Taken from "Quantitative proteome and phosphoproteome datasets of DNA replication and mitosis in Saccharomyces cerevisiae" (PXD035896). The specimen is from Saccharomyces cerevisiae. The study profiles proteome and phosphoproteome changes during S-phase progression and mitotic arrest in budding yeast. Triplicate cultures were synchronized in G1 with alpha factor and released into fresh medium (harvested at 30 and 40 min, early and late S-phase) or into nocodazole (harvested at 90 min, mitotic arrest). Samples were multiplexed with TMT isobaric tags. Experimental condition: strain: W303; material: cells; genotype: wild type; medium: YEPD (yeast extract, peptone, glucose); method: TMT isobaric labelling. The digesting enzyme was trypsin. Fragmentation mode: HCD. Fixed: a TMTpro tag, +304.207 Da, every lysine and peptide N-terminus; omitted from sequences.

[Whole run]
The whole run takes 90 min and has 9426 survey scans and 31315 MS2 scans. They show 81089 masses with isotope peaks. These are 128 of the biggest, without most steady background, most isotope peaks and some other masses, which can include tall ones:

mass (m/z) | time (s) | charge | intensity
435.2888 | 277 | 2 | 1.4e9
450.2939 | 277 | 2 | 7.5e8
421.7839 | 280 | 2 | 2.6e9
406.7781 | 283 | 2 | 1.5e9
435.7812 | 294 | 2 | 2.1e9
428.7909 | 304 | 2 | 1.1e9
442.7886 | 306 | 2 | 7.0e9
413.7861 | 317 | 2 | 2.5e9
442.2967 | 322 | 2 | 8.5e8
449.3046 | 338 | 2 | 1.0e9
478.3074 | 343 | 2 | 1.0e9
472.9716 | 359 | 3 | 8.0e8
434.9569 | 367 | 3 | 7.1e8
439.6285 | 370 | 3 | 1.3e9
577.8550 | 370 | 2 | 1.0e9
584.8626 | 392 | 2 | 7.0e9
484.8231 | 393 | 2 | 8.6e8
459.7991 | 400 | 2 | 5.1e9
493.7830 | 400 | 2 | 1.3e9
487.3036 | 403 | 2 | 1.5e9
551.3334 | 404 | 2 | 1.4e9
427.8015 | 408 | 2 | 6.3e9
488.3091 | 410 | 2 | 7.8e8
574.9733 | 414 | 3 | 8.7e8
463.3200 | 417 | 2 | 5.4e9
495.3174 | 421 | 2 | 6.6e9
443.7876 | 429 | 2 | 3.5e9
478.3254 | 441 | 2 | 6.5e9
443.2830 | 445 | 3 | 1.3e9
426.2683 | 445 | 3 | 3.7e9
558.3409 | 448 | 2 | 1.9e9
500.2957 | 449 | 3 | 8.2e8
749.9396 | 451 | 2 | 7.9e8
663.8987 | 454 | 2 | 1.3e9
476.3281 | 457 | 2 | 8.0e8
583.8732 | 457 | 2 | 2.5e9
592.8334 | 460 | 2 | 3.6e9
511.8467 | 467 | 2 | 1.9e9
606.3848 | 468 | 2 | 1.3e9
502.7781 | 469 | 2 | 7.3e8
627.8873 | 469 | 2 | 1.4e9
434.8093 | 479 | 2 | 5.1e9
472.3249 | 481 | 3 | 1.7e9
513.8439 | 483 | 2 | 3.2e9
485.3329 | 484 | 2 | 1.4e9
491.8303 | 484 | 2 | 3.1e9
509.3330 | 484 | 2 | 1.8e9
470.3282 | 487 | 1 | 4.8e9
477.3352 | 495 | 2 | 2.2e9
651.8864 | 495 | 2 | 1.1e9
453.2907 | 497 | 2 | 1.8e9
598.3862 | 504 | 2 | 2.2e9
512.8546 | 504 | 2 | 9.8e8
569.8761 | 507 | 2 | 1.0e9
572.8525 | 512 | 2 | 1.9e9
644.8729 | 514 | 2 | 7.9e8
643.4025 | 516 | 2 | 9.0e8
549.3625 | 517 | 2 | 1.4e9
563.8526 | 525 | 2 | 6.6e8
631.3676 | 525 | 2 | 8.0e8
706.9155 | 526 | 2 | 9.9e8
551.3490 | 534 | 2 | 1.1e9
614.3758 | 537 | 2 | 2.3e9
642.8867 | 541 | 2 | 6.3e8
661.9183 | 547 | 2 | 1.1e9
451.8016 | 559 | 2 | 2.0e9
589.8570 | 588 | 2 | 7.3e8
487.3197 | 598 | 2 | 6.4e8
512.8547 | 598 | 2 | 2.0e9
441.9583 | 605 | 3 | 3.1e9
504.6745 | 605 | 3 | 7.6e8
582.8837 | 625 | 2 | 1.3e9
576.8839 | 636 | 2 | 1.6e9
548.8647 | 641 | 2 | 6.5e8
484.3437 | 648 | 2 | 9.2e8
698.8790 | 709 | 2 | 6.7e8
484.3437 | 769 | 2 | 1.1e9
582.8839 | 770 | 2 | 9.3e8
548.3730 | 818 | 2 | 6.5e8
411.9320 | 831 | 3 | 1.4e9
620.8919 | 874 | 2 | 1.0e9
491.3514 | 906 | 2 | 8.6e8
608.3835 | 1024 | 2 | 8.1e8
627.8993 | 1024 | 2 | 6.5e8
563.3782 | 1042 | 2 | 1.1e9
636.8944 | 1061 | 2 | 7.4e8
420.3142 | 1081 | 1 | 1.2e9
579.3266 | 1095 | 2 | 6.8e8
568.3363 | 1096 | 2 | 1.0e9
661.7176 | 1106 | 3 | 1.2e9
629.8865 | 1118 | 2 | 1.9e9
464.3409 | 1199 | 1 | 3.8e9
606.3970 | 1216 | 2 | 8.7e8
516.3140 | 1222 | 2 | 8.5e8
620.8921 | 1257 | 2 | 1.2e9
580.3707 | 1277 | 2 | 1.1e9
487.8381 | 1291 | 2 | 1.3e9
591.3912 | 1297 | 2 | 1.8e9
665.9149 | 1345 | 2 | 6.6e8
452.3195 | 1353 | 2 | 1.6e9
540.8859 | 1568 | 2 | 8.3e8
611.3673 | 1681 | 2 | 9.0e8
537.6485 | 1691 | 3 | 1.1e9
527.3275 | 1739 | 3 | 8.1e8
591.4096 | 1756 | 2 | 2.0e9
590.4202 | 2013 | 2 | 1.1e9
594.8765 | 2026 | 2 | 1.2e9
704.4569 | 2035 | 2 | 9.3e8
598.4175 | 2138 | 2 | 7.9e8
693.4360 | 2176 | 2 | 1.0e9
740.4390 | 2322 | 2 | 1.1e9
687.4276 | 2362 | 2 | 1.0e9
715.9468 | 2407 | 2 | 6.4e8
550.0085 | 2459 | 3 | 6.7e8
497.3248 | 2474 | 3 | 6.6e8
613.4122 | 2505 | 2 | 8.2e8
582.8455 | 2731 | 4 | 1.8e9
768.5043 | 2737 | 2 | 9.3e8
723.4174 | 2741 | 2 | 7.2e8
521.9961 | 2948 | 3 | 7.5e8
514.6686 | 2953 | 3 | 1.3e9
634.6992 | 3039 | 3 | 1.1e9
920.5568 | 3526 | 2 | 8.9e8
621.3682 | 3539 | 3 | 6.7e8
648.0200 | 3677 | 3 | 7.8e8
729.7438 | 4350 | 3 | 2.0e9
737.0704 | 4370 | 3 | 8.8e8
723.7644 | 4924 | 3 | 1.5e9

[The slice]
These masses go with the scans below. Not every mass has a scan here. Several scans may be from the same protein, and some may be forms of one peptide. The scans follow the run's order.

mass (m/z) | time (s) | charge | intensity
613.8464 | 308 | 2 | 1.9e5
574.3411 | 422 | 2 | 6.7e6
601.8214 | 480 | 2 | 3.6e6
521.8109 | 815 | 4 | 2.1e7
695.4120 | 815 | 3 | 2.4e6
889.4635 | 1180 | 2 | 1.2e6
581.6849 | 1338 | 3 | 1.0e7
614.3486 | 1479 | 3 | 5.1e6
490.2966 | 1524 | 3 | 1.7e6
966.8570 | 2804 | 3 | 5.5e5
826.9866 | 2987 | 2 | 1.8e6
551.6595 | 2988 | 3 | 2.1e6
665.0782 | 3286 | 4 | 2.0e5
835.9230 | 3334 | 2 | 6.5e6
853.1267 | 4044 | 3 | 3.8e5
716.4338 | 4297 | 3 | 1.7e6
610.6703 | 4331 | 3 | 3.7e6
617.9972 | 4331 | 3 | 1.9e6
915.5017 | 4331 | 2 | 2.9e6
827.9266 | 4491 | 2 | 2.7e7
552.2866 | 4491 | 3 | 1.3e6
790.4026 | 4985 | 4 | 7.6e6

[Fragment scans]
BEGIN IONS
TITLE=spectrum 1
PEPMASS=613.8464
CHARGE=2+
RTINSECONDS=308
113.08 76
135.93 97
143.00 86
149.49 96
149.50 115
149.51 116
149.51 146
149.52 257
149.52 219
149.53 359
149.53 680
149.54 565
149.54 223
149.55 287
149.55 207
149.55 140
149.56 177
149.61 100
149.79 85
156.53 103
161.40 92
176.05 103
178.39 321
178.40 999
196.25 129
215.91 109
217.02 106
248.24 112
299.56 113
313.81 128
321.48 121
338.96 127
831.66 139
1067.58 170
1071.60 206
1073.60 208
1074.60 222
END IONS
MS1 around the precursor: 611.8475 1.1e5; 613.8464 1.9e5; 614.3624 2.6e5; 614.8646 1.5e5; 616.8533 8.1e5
What it could be: not identified

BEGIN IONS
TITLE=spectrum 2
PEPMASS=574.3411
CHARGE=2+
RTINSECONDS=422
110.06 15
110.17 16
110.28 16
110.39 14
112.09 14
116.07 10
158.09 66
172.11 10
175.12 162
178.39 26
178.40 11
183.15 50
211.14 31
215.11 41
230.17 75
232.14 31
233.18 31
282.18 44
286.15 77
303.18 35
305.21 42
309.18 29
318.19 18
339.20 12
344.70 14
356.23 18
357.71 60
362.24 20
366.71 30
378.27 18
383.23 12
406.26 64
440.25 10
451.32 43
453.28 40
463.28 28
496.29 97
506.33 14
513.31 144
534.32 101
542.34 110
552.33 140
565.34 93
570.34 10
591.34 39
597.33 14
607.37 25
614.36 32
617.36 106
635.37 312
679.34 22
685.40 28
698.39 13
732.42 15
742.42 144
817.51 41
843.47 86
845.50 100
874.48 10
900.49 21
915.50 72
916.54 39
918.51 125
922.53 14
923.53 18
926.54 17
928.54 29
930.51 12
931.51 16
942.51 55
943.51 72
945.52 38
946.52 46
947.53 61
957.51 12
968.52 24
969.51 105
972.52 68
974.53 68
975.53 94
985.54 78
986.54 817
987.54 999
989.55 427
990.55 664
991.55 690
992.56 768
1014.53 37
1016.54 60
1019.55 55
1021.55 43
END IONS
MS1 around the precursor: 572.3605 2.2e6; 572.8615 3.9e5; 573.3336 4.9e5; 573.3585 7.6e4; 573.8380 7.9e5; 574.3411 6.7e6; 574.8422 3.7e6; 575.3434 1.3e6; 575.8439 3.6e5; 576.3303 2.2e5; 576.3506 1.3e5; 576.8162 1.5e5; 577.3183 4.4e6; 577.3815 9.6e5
What it could be:
  TGATPIAGR | confident
Protein: Small ribosomal subunit protein uS2B (RPS0B, P46654) (or a close relative)
Identified fragments: y1+ at 175.12 | y2+ at 232.14 | y3+ at 303.18 | y5+ at 513.31 | y6+ at 614.36 | y7+ at 685.40 | y8+ at 742.42 | b1+ at 406.26 | b2+ at 463.28 | b3+ at 534.32 | b4+ at 635.37 | b5+ at 732.42 | b6+ at 845.50 | b7+ at 916.54 | y1-NH3+ at 158.09 | y2-NH3+ at 215.11 | y3-NH3+ at 286.15 | y5-NH3+ at 496.29 | y6-NH3+ at 597.33 | b4-H2O+ at 617.36 | a1+ at 378.27 | a3+ at 506.33 | a4+ at 607.37 | a6+ at 817.51 | p-H2O++ at 565.34 | int PIA at 282.18 | int PIAG at 339.20 | int ATPI at 383.23 | imm. R-NH3 at 112.09 | whole tag at 305.21

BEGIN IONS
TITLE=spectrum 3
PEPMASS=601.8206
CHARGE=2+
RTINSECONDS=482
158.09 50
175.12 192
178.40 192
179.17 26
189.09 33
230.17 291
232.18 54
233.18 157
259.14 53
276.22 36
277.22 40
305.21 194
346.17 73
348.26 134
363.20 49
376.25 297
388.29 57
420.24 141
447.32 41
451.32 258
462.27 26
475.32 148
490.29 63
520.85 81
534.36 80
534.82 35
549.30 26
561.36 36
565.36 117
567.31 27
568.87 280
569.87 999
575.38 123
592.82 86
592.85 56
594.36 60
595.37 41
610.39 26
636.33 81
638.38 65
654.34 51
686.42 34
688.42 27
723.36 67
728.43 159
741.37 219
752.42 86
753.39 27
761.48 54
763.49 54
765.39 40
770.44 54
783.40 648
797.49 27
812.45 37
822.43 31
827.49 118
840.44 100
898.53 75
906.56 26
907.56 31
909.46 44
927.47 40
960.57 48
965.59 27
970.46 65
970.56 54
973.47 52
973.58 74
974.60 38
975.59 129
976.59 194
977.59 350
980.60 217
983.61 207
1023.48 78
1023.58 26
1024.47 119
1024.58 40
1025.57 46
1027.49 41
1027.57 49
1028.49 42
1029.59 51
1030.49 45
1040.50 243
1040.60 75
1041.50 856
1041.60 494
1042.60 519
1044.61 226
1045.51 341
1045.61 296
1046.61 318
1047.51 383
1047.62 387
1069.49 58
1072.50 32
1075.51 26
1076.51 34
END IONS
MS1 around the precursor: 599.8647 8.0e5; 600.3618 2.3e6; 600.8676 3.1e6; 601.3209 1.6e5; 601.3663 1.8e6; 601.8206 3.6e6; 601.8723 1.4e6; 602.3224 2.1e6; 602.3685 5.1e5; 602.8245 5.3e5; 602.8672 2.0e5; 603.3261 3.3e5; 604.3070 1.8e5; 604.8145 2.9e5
What it could be:
  DFSSVSTR | confident
Protein: Serine/threonine-protein kinase AKL1 (AKL1, P38080)
Identified fragments: y1+ at 175.12 | y3+ at 363.20 | y4+ at 462.27 | y5+ at 549.30 | y6+ at 636.33 | y7+ at 783.40 | b1+ at 420.24 | b2+ at 567.31 | b3+ at 654.34 | b4+ at 741.37 | b5+ at 840.44 | b6+ at 927.47 | y1-NH3+ at 158.09 | y2-NH3+ at 259.14 | y3-NH3+ at 346.17 | y7-H2O+ at 765.39 | b4-H2O+ at 723.36 | b5-H2O+ at 822.43 | b6-H2O+ at 909.46 | a5+ at 812.45 | p-H2O++ at 592.82 | whole tag at 305.21

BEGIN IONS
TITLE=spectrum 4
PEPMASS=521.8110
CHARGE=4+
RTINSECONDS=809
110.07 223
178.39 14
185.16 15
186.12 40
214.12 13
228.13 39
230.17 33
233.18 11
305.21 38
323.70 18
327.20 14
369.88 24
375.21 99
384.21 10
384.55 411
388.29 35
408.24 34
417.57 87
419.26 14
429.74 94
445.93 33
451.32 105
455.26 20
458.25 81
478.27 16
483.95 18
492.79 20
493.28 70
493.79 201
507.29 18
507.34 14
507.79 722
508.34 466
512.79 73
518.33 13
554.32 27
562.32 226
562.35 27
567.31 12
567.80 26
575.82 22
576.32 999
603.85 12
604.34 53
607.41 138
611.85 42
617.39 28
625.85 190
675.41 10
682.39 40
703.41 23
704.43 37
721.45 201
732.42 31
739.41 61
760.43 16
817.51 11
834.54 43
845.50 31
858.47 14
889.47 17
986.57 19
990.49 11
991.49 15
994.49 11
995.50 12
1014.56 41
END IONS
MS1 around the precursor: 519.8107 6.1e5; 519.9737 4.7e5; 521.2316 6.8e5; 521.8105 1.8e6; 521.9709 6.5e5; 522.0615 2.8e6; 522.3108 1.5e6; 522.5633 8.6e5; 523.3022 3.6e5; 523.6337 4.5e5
What it could be:
  NARPDGVHVINVGK | confident
Protein: Small ribosomal subunit protein uS2B (RPS0B, P46654) (or a close relative)
Identified fragments: y1+ at 451.32 | y2+ at 508.34 | y3+ at 607.41 | y4+ at 721.45 | y5+ at 834.54 | b1+ at 419.26 | b3++ at 323.70 | b5+ at 858.47 | b5++ at 429.74 | b6++ at 458.25 | b7+ at 1014.56 | b7++ at 507.79 | b8++ at 576.32 | b8+++ at 384.55 | b9++ at 625.85 | b9+++ at 417.57 | b10++ at 682.39 | b10+++ at 455.26 | b11++ at 739.41 | b11+++ at 493.28 | y4-NH3+ at 704.43 | y5-NH3+ at 817.51 | b8-H2O++ at 567.31 | b8-NH3++ at 567.80 | a7+ at 986.57 | int NV-CO at 186.12 | int NV at 214.12 | int IN at 228.13 | int VIN at 327.20 | imm. H at 110.07 | whole tag at 305.21

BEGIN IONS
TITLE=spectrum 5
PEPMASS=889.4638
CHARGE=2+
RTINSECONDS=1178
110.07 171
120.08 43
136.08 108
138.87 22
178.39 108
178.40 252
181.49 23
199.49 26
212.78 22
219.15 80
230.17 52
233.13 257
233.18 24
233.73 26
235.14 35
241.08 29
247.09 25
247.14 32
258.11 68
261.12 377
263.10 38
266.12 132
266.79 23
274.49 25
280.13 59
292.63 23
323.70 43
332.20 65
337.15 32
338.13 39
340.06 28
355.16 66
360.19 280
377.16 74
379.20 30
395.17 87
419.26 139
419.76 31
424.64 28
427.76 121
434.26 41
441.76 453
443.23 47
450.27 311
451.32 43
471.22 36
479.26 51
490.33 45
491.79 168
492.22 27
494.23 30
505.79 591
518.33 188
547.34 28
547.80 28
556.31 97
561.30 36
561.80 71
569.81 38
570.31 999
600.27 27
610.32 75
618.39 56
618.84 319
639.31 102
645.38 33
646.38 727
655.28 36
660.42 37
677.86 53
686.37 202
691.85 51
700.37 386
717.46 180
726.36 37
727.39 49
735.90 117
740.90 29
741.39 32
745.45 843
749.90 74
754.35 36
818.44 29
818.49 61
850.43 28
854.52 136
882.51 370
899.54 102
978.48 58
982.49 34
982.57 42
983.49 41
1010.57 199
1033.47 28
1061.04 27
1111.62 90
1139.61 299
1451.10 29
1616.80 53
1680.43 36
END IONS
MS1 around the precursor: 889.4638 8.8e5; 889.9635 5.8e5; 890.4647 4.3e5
What it could be:
  NVQVHQEPYVFN | confident
Protein: Small ribosomal subunit protein uS2B (RPS0B, P46654) (or a close relative)
Identified fragments: y2+ at 280.13 | y3+ at 379.20 | y5+ at 639.31 | y8+ at 1033.47 | b1+ at 419.26 | b2+ at 518.33 | b3+ at 646.38 | b4+ at 745.45 | b5+ at 882.51 | b6+ at 1010.57 | b6++ at 505.79 | b7+ at 1139.61 | b7++ at 570.31 | b8++ at 618.84 | b9++ at 700.37 | b10++ at 749.90 | y2-NH3+ at 263.10 | b7-H2O++ at 561.30 | b7-NH3++ at 561.80 | b8-NH3++ at 610.32 | b9-NH3++ at 691.85 | b10-H2O++ at 740.90 | b10-NH3++ at 741.39 | a2+ at 490.33 | a3+ at 618.39 | a4+ at 717.46 | a5+ at 854.52 | a6+ at 982.57 | a7+ at 1111.62 | int VF-CO at 219.15 | int PY-CO at 233.13 | int VF at 247.14 | int QE at 258.11 | int PY at 261.12 | int HQ at 266.12 | int QEP-H2O at 337.15 | int QEP at 355.16 | int PYV at 360.19 | int HQE-H2O at 377.16 | int HQE at 395.17 | int HQEP at 492.22 | int VHQE at 494.23 | imm. H at 110.07 | imm. F at 120.08 | imm. Y at 136.08

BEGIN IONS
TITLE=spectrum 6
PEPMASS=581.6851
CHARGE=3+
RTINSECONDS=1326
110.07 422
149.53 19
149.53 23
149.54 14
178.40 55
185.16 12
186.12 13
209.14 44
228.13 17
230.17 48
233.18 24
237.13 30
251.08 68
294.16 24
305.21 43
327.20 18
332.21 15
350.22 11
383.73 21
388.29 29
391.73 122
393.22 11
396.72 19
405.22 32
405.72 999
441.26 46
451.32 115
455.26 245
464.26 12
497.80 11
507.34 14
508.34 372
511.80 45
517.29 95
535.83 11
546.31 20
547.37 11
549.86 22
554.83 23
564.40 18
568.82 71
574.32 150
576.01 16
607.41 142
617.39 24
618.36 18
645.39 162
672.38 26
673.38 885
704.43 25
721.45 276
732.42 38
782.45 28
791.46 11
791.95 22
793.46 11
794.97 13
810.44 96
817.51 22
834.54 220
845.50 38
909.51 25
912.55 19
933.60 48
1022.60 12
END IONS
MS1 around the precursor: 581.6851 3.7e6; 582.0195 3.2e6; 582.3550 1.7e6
Compared with scan 4, this peptide measures about 341.18 Da lighter. The peaks in common include scan 4's y1+, y2+, y3+, y4+ and y5+. Shifted by that mass, divided by the ion's charge: scan 4's b5+ to 517.29 (b2+ here), b7+ to 673.38 (b4+ here), b8++ to 405.72 (b5++ here), b9++ to 455.26 (b6++ here), b10++ to 511.80 (b7++ here).
What it could be:
  PDGVHVINVGK | confident
Protein: Small ribosomal subunit protein uS2B (RPS0B, P46654) (or a close relative)
Identified fragments: y1+ at 451.32 | y2+ at 508.34 | y3+ at 607.41 | y4+ at 721.45 | y5+ at 834.54 | y6+ at 933.60 | y7++ at 535.83 | b2+ at 517.29 | b3+ at 574.32 | b4+ at 673.38 | b5+ at 810.44 | b5++ at 405.72 | b6+ at 909.51 | b6++ at 455.26 | b7+ at 1022.60 | b7++ at 511.80 | b8++ at 568.82 | b9++ at 618.36 | y4-NH3+ at 704.43 | y5-NH3+ at 817.51 | b5-H2O++ at 396.72 | a4+ at 645.39 | a5+ at 782.45 | p-NH3+++ at 576.01 | int VH-CO at 209.14 | int IN at 228.13 | int VH at 237.13 | int GVH at 294.16 | int VIN at 327.20 | int HVI at 350.22 | int GVHV at 393.22 | int HVIN at 464.26 | imm. H at 110.07 | whole tag at 305.21

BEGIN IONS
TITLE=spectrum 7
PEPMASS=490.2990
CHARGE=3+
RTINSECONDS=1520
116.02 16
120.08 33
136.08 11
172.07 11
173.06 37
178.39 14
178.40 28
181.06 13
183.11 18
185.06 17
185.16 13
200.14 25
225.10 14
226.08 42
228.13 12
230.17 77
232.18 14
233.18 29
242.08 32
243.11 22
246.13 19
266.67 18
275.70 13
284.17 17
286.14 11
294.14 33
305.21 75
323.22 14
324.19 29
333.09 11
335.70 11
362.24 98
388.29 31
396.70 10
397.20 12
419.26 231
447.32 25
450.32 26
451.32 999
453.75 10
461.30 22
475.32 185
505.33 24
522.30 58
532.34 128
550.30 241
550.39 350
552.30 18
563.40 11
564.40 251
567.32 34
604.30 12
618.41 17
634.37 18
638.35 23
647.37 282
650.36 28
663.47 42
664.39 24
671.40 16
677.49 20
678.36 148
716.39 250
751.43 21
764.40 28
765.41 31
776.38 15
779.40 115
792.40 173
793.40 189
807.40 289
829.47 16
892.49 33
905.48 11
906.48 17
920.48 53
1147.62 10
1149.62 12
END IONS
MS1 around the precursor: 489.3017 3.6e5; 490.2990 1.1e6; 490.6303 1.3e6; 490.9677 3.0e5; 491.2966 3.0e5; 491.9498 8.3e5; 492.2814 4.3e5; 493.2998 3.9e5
What it could be:
  GGMQNLIK | confident
Protein: Signal recognition particle subunit SRP14 (SRP14, P38985)
Identified fragments: y1+ at 451.32 | y2+ at 564.40 | y3+ at 677.49 | b1+ at 362.24 | b2+ at 419.26 | b3+ at 550.30 | b4+ at 678.36 | b5+ at 792.40 | b6+ at 905.48 | a3+ at 522.30 | a4+ at 650.36 | a5+ at 764.40 | int NL-CO at 200.14 | int NL at 228.13 | int QN at 243.11 | whole tag at 305.21

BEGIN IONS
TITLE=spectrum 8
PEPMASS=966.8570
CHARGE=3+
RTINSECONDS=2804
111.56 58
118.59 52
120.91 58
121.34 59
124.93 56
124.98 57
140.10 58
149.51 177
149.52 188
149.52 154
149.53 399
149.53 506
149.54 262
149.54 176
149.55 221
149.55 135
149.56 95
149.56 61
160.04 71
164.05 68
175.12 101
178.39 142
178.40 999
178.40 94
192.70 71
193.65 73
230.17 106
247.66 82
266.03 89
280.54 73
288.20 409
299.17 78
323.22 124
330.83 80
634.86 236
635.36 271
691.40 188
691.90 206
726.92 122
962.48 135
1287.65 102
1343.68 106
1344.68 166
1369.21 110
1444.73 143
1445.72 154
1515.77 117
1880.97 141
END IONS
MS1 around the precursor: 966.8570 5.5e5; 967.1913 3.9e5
What it could be: no reliable match

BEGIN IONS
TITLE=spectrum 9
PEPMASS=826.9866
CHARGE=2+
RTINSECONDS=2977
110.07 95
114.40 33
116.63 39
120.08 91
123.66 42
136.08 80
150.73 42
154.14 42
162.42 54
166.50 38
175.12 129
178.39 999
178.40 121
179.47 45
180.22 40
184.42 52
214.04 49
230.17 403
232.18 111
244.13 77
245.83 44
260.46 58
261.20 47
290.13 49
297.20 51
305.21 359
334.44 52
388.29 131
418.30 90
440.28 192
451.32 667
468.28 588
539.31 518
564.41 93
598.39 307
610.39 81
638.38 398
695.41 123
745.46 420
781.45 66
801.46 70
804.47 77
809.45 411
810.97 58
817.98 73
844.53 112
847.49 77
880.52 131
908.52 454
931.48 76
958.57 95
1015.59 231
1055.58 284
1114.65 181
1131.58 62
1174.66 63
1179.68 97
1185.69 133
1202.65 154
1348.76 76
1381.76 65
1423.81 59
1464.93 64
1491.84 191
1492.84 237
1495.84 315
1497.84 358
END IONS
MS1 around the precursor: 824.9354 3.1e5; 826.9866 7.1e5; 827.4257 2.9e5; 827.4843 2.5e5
What it could be:
  YAVGNVFFK | confident
Protein: Glutamate synthase [NADH] (GLT1, Q12680)
Identified fragments: y1+ at 451.32 | y2+ at 598.39 | y3+ at 745.46 | y4+ at 844.53 | y5+ at 958.57 | y6+ at 1015.59 | y7+ at 1114.65 | y8+ at 1185.69 | b1+ at 468.28 | b2+ at 539.31 | b3+ at 638.38 | b4+ at 695.41 | b5+ at 809.45 | b6+ at 908.52 | b7+ at 1055.58 | b8+ at 1202.65 | a1+ at 440.28 | a3+ at 610.39 | a5+ at 781.45 | a6+ at 880.52 | a8+ at 1174.66 | p-H2O++ at 817.98 | imm. F at 120.08 | imm. Y at 136.08 | whole tag at 305.21

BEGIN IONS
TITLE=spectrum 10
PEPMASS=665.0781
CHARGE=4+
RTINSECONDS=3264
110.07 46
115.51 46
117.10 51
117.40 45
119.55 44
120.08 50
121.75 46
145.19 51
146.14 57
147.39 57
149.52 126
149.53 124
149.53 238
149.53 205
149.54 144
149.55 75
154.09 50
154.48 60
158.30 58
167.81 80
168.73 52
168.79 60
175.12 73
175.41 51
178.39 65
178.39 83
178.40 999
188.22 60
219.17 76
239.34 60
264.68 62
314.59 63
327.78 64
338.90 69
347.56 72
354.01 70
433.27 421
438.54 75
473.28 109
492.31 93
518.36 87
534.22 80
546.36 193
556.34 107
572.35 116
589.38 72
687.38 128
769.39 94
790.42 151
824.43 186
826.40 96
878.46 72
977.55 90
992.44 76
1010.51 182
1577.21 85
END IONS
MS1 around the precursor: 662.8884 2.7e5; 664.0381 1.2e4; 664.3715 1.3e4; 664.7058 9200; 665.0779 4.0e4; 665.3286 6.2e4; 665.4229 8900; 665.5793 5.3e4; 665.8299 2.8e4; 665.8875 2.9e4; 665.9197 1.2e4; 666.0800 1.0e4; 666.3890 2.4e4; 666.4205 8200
What it could be:
  QLEDSEDFLEHWHDVAGGIR | confident
Protein: Glutathione S-transferase omega-like 2 (ECM4, P36156)
Identified fragments: y1+ at 175.12 | y5+ at 473.28 | y6+ at 572.35 | y7+ at 687.38 | y8+ at 824.43 | y9+ at 1010.51 | y14++ at 826.40 | b1+ at 433.27 | b2+ at 546.36 | b4+ at 790.42 | a2+ at 518.36 | imm. H at 110.07 | imm. F at 120.08

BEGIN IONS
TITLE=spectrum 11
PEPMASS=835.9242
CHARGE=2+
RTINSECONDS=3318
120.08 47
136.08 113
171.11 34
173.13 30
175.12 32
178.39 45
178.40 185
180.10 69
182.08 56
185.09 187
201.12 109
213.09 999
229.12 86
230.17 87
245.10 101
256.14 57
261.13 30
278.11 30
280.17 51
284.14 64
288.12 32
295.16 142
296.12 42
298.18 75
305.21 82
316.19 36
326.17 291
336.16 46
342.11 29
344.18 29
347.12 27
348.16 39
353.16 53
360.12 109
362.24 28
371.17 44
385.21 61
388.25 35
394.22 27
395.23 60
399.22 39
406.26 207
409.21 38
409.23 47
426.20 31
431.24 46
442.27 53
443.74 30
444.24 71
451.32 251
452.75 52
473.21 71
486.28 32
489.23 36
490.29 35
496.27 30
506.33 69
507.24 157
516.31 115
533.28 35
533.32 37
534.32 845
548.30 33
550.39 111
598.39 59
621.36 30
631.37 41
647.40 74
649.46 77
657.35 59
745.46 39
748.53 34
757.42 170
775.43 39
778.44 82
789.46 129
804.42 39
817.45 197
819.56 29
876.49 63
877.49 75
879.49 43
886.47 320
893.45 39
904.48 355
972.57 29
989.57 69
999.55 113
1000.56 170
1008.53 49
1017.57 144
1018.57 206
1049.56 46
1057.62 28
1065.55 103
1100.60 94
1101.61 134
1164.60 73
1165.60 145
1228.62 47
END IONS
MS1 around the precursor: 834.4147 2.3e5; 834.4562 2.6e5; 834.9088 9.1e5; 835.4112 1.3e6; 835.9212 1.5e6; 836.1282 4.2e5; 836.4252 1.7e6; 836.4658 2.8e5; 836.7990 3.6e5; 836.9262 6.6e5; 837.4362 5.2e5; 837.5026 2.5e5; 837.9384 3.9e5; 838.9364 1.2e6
What it could be:
  TQPWSIM(ox)PDLY | confident
Protein: Small ribosomal subunit protein uS2B (RPS0B, P46654) (or a close relative)
Identified fragments: y1+ at 182.08 | y2+ at 295.16 | y4+ at 507.24 | b1+ at 406.26 | b2+ at 534.32 | b3+ at 631.37 | b4+ at 817.45 | b5+ at 904.48 | b6+ at 1017.57 | b7+ at 1164.60 | y4-H2O+ at 489.23 | b2-H2O+ at 516.31 | b5-H2O+ at 886.47 | b6-H2O+ at 999.55 | b7-CH4SO+ at 1100.60 | a2+ at 506.33 | a4+ at 789.46 | a5+ at 876.49 | a6+ at 989.57 | int PDL at 326.17 | int SIM(ox) at 348.16 | int PWS-H2O at 353.16 | int M(ox)PD at 360.12 | int PWS at 371.17 | int IM(ox)PD at 473.21 | imm. Y at 136.08 | whole tag at 305.21

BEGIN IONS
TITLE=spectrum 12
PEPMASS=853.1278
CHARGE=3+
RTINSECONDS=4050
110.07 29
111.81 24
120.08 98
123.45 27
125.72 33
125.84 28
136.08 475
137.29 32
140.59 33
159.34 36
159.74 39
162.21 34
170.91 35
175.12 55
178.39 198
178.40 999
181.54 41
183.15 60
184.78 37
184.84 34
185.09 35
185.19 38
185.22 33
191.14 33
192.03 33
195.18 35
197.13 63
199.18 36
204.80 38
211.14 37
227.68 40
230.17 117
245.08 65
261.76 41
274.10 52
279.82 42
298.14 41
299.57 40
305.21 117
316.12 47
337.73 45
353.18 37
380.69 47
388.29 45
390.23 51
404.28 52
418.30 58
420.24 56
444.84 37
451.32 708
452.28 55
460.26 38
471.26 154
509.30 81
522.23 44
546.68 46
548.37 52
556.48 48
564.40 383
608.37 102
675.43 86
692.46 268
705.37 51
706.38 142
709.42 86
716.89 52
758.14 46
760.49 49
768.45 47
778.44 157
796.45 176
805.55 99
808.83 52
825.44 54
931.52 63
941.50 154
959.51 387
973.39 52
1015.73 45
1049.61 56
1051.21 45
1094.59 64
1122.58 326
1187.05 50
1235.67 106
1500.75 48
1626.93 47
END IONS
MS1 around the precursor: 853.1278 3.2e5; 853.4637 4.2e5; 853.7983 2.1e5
What it could be:
  FGVTSYYLSDADEIQIK | confident
Protein: Glutamate synthase [NADH] (GLT1, Q12680)
Identified fragments: y1+ at 451.32 | y2+ at 564.40 | y3+ at 692.46 | y4+ at 805.55 | y6+ at 1049.61 | b1+ at 452.28 | b2+ at 509.30 | b3+ at 608.37 | b4+ at 709.42 | b5+ at 796.45 | b6+ at 959.51 | b7+ at 1122.58 | b8+ at 1235.67 | y3-NH3+ at 675.43 | b5-H2O+ at 778.44 | b6-H2O+ at 941.50 | a5+ at 768.45 | a6+ at 931.52 | a7+ at 1094.59 | int DE at 245.08 | int SDA at 274.10 | int ADE at 316.12 | imm. F at 120.08 | imm. Y at 136.08 | whole tag at 305.21

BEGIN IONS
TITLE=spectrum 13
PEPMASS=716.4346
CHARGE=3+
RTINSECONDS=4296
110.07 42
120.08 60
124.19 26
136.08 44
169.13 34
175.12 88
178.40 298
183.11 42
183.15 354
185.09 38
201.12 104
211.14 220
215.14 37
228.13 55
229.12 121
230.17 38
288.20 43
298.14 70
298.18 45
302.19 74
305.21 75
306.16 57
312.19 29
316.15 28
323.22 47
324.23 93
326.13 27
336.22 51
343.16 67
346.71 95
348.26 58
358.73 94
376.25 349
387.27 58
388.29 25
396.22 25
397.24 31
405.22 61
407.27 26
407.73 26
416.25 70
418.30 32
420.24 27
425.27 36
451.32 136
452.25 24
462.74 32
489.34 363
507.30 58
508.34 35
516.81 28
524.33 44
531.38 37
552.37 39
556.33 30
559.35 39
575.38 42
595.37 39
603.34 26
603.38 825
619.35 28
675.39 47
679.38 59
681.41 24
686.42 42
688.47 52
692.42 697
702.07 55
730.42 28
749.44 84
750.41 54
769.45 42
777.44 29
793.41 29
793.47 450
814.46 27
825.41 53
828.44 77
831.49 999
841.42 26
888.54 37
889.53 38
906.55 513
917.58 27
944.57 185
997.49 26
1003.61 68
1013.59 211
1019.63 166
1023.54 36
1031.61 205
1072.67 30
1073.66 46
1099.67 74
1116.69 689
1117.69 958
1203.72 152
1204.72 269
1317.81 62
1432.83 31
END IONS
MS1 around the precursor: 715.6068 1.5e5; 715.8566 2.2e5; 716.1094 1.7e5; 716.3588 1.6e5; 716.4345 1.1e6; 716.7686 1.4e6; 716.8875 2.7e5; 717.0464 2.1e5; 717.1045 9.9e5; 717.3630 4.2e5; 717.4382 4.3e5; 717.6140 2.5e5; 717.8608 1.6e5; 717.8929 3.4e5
What it could be:
  AINIDLSPILTPAHVIR | confident
Protein: Glutamate synthase [NADH] (GLT1, Q12680)
Identified fragments: y1+ at 175.12 | y2+ at 288.20 | y3+ at 387.27 | y4+ at 524.33 | y5+ at 595.37 | y6+ at 692.42 | y6++ at 346.71 | y7+ at 793.47 | y7++ at 397.24 | y8+ at 906.55 | y9+ at 1019.63 | y10+ at 1116.69 | y11+ at 1203.72 | b1+ at 376.25 | b2+ at 489.34 | b3+ at 603.38 | b5+ at 831.49 | b6+ at 944.57 | b7+ at 1031.61 | y4-NH3+ at 507.30 | y6-NH3+ at 675.39 | y8-H2O+ at 888.54 | y8-NH3+ at 889.53 | y10-NH3+ at 1099.67 | b5-NH3+ at 814.46 | b7-H2O+ at 1013.59 | a1+ at 348.26 | a3+ at 575.38 | a7+ at 1003.61 | int LS-H2O at 183.11 | int PI-CO at 183.15 | int SP at 185.09 | int LS at 201.12 | int PI at 211.14 | int LT at 215.14 | int IN at 228.13 | int ID at 229.12 | int DLS-H2O at 298.14 | int LSP at 298.18 | int PAH at 306.16 | int LTP at 312.19 | int DLS at 316.15 | int PIL at 324.23 | int NID at 343.16 | int PAHV at 405.22 | int PILT at 425.27 | imm. H at 110.07 | whole tag at 305.21 | y10+ isotope at 1117.69

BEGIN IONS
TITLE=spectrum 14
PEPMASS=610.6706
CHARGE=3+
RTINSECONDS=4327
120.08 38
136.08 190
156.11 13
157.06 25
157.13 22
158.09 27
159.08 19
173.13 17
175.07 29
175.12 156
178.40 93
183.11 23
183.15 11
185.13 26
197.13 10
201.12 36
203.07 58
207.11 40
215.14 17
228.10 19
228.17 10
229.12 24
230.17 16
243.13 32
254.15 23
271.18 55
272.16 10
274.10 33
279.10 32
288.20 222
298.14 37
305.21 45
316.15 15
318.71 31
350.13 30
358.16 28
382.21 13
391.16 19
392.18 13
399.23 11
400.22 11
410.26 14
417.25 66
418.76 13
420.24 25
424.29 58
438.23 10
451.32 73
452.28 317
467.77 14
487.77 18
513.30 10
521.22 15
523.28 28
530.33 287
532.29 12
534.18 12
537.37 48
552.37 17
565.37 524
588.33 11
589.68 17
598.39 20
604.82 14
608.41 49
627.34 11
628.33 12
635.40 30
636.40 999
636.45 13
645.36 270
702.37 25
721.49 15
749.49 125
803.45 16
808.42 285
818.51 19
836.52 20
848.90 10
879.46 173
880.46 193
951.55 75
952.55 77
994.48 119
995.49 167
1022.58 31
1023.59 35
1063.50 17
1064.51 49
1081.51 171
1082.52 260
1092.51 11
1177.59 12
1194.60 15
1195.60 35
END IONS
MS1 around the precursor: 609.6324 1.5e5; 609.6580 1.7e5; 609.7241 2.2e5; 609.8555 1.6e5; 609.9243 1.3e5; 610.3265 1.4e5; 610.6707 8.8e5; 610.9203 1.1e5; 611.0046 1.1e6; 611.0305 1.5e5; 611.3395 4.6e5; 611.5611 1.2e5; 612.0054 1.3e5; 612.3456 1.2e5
What it could be:
  FLALSDAYDLELR | confident
Protein: Purine nucleoside phosphorylase (PNP1, Q05788)
Identified fragments: y1+ at 175.12 | y2+ at 288.20 | y3+ at 417.25 | y4+ at 530.33 | y5+ at 645.36 | y6+ at 808.42 | y7+ at 879.46 | y8+ at 994.48 | y9+ at 1081.51 | y10+ at 1194.60 | b1+ at 452.28 | b2+ at 565.37 | b3+ at 636.40 | b4+ at 749.49 | b5+ at 836.52 | b6+ at 951.55 | b7+ at 1022.58 | y1-NH3+ at 158.09 | y2-NH3+ at 271.18 | y3-H2O+ at 399.23 | y3-NH3+ at 400.22 | y4-NH3+ at 513.30 | y5-H2O+ at 627.34 | y5-NH3+ at 628.33 | y9-H2O+ at 1063.50 | b5-H2O+ at 818.51 | a1+ at 424.29 | a2+ at 537.37 | a3+ at 608.41 | a4+ at 721.49 | int LA-CO at 157.13 | int LS-CO at 173.13 | int SD-CO at 175.07 | int LS-H2O at 183.11 | int LA at 185.13 | int LS at 201.12 | int SD at 203.07 | int LE-CO at 215.14 | int DL at 229.12 | int LE at 243.13 | int ALS-H2O at 254.15 | int ALS at 272.16 | int SDA at 274.10 | int YD at 279.10 | int LSD-H2O at 298.14 | int LSD at 316.15 | int DAY at 350.13 | int DLE at 358.16 | int YDL at 392.18 | int YDLE at 521.22 | imm. F at 120.08 | imm. Y at 136.08 | whole tag at 305.21 | y7+ isotope at 880.46 | b6+ isotope at 952.55 | b7+ isotope at 1023.59

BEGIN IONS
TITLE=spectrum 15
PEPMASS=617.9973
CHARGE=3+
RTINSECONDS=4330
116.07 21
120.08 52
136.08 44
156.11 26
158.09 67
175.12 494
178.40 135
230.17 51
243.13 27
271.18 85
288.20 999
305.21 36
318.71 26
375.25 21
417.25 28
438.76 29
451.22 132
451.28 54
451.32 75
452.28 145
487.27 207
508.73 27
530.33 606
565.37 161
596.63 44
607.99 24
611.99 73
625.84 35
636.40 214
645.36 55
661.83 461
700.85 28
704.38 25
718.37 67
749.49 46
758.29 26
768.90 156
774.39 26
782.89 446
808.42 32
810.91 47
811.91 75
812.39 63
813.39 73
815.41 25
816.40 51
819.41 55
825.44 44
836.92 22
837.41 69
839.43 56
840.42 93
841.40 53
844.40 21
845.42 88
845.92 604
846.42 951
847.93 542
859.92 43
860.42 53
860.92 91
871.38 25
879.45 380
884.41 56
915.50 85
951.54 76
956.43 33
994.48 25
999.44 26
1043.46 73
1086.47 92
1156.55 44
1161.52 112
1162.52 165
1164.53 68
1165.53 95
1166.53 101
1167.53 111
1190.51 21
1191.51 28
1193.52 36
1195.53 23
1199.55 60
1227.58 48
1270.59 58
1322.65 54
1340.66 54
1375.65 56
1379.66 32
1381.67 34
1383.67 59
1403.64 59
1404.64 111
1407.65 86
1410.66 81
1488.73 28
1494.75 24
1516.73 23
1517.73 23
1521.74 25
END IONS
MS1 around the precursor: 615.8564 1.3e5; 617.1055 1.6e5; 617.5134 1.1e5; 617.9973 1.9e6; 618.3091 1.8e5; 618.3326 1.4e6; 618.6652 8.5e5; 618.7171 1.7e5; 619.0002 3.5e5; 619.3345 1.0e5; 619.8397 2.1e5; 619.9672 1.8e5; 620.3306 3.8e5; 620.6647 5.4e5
Against scan 14, the neutral mass is about 21.98 Da heavier. Shared peaks include scan 14's b4+, y1+, y2+, y3+, y4+, y5+, y6+ and y7+.
What it could be:
  FLALSDAYDLELR plus a sodium ion in place of a proton (+21.982 Da), site not determined | fairly confident
Protein: Purine nucleoside phosphorylase (PNP1, Q05788)
Identified fragments: y1+ at 175.12 | y2+ at 288.20 | y3+ at 417.25 | y4+ at 530.33 | y5+ at 645.36 | y6+ at 808.42 | y7+ at 879.45 | y8++ at 508.73 | y12++ at 700.85 | b1+ at 452.28 | b2+ at 565.37 | b3+ at 636.40 | b4+ at 749.49 | b9+ at 1322.65 | y1-NH3+ at 158.09 | y2-NH3+ at 271.18 | y8-NH3+ at 999.44 | y9-NH3+ at 1086.47 | y10-NH3+ at 1199.55 | y11-NH3+ at 1270.59 | y12-NH3+ at 1383.67 | p-H2O+++ at 611.99 | imm. F at 120.08 | imm. Y at 136.08 | whole tag at 305.21

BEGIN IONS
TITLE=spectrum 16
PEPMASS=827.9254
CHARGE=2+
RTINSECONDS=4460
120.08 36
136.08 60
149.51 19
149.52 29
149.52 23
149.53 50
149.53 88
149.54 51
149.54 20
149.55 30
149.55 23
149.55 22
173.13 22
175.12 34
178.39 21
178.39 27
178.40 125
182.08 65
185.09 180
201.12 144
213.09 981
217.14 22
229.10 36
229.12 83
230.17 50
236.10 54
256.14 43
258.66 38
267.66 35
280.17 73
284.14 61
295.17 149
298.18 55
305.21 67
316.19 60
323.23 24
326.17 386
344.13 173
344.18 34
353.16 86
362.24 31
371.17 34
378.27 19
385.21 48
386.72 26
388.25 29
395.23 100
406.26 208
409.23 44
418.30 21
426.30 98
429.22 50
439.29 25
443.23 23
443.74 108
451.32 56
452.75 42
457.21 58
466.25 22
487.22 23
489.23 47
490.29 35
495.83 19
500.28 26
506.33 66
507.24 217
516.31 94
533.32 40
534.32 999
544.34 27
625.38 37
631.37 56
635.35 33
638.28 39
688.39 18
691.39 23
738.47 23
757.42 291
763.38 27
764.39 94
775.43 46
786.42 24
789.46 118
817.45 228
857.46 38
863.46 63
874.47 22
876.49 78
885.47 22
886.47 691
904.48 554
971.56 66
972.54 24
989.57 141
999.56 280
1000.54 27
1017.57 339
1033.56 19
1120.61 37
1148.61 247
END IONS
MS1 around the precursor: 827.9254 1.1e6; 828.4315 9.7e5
Relative to scan 11, the neutral mass is about 16.00 Da lighter. Shared peaks include scan 11's b2+, b3+, b4+, b5+, b6+, y1+, y2+ and y4+. Moved by the same mass: scan 11's b7+ to 1148.61.
What it could be:
  TQPWSIMPDLY | confident
Protein: Small ribosomal subunit protein uS2B (RPS0B, P46654) (or a close relative)
Identified fragments: y1+ at 182.08 | y2+ at 295.17 | y4+ at 507.24 | y5+ at 638.28 | b1+ at 406.26 | b2+ at 534.32 | b3+ at 631.37 | b4+ at 817.45 | b5+ at 904.48 | b6+ at 1017.57 | b7+ at 1148.61 | y4-H2O+ at 489.23 | b2-H2O+ at 516.31 | b5-H2O+ at 886.47 | b6-H2O+ at 999.56 | b6-NH3+ at 1000.54 | a1+ at 378.27 | a2+ at 506.33 | a4+ at 789.46 | a5+ at 876.49 | a6+ at 989.57 | a7+ at 1120.61 | int SI-CO at 173.13 | int PD-CO at 185.09 | int SI at 201.12 | int PD at 213.09 | int MP at 229.10 | int DL at 229.12 | int PW-CO at 256.14 | int PW at 284.14 | int PDL at 326.17 | int MPD at 344.13 | int PWS-H2O at 353.16 | int PWS at 371.17 | int SIMP at 429.22 | int IMPD at 457.21 | imm. Y at 136.08 | whole tag at 305.21

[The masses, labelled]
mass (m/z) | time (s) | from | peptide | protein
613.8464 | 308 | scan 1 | unknown | -
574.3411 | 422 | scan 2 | TGATPIAGR | RPS0B (or a close relative)
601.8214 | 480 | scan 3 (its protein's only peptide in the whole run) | DFSSVSTR | AKL1 (rests on one peptide)
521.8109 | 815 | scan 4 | NARPDGVHVINVGK | RPS0B (or a close relative)
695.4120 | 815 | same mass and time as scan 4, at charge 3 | NARPDGVHVINVGK | RPS0B (or a close relative)
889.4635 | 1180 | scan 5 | NVQVHQEPYVFN | RPS0B (or a close relative)
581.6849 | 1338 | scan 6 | PDGVHVINVGK | RPS0B (or a close relative)
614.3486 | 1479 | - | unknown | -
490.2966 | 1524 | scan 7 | GGMQNLIK | SRP14
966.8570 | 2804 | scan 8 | unknown | -
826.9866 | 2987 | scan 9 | YAVGNVFFK | GLT1
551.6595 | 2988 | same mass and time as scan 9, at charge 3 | YAVGNVFFK | GLT1
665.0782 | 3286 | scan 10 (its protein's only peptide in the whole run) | QLEDSEDFLEHWHDVAGGIR | ECM4 (rests on one peptide)
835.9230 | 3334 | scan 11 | TQPWSIM(ox)PDLY | RPS0B (or a close relative)
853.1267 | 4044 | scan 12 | FGVTSYYLSDADEIQIK | GLT1
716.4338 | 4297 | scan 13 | AINIDLSPILTPAHVIR | GLT1
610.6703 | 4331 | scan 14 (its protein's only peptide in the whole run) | FLALSDAYDLELR | PNP1 (rests on one peptide)
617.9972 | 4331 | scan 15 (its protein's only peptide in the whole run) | FLALSDAYDLELR plus a sodium ion in place of a proton (+21.982 Da), site not determined | PNP1 (rests on one peptide)
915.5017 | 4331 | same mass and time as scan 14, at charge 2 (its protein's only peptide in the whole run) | FLALSDAYDLELR | PNP1 (rests on one peptide)
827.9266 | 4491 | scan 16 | TQPWSIMPDLY | RPS0B (or a close relative)
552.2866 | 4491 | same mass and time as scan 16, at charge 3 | TQPWSIMPDLY | RPS0B (or a close relative)
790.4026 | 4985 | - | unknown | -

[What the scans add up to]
- Scans 2, 4, 5, 6, 11 and 16: 5 peptides of Small ribosomal subunit protein uS2B (RPS0B, P46654). These scans cover residues 28-52, 93-101 and 192-202 of its 252 residues. Each could also come from a close relative.
- Scans 9, 12 and 13: 3 peptides of Glutamate synthase [NADH] (GLT1, Q12680). These scans cover residues 125-133, 998-1014 and 1261-1277 of its 2145 residues.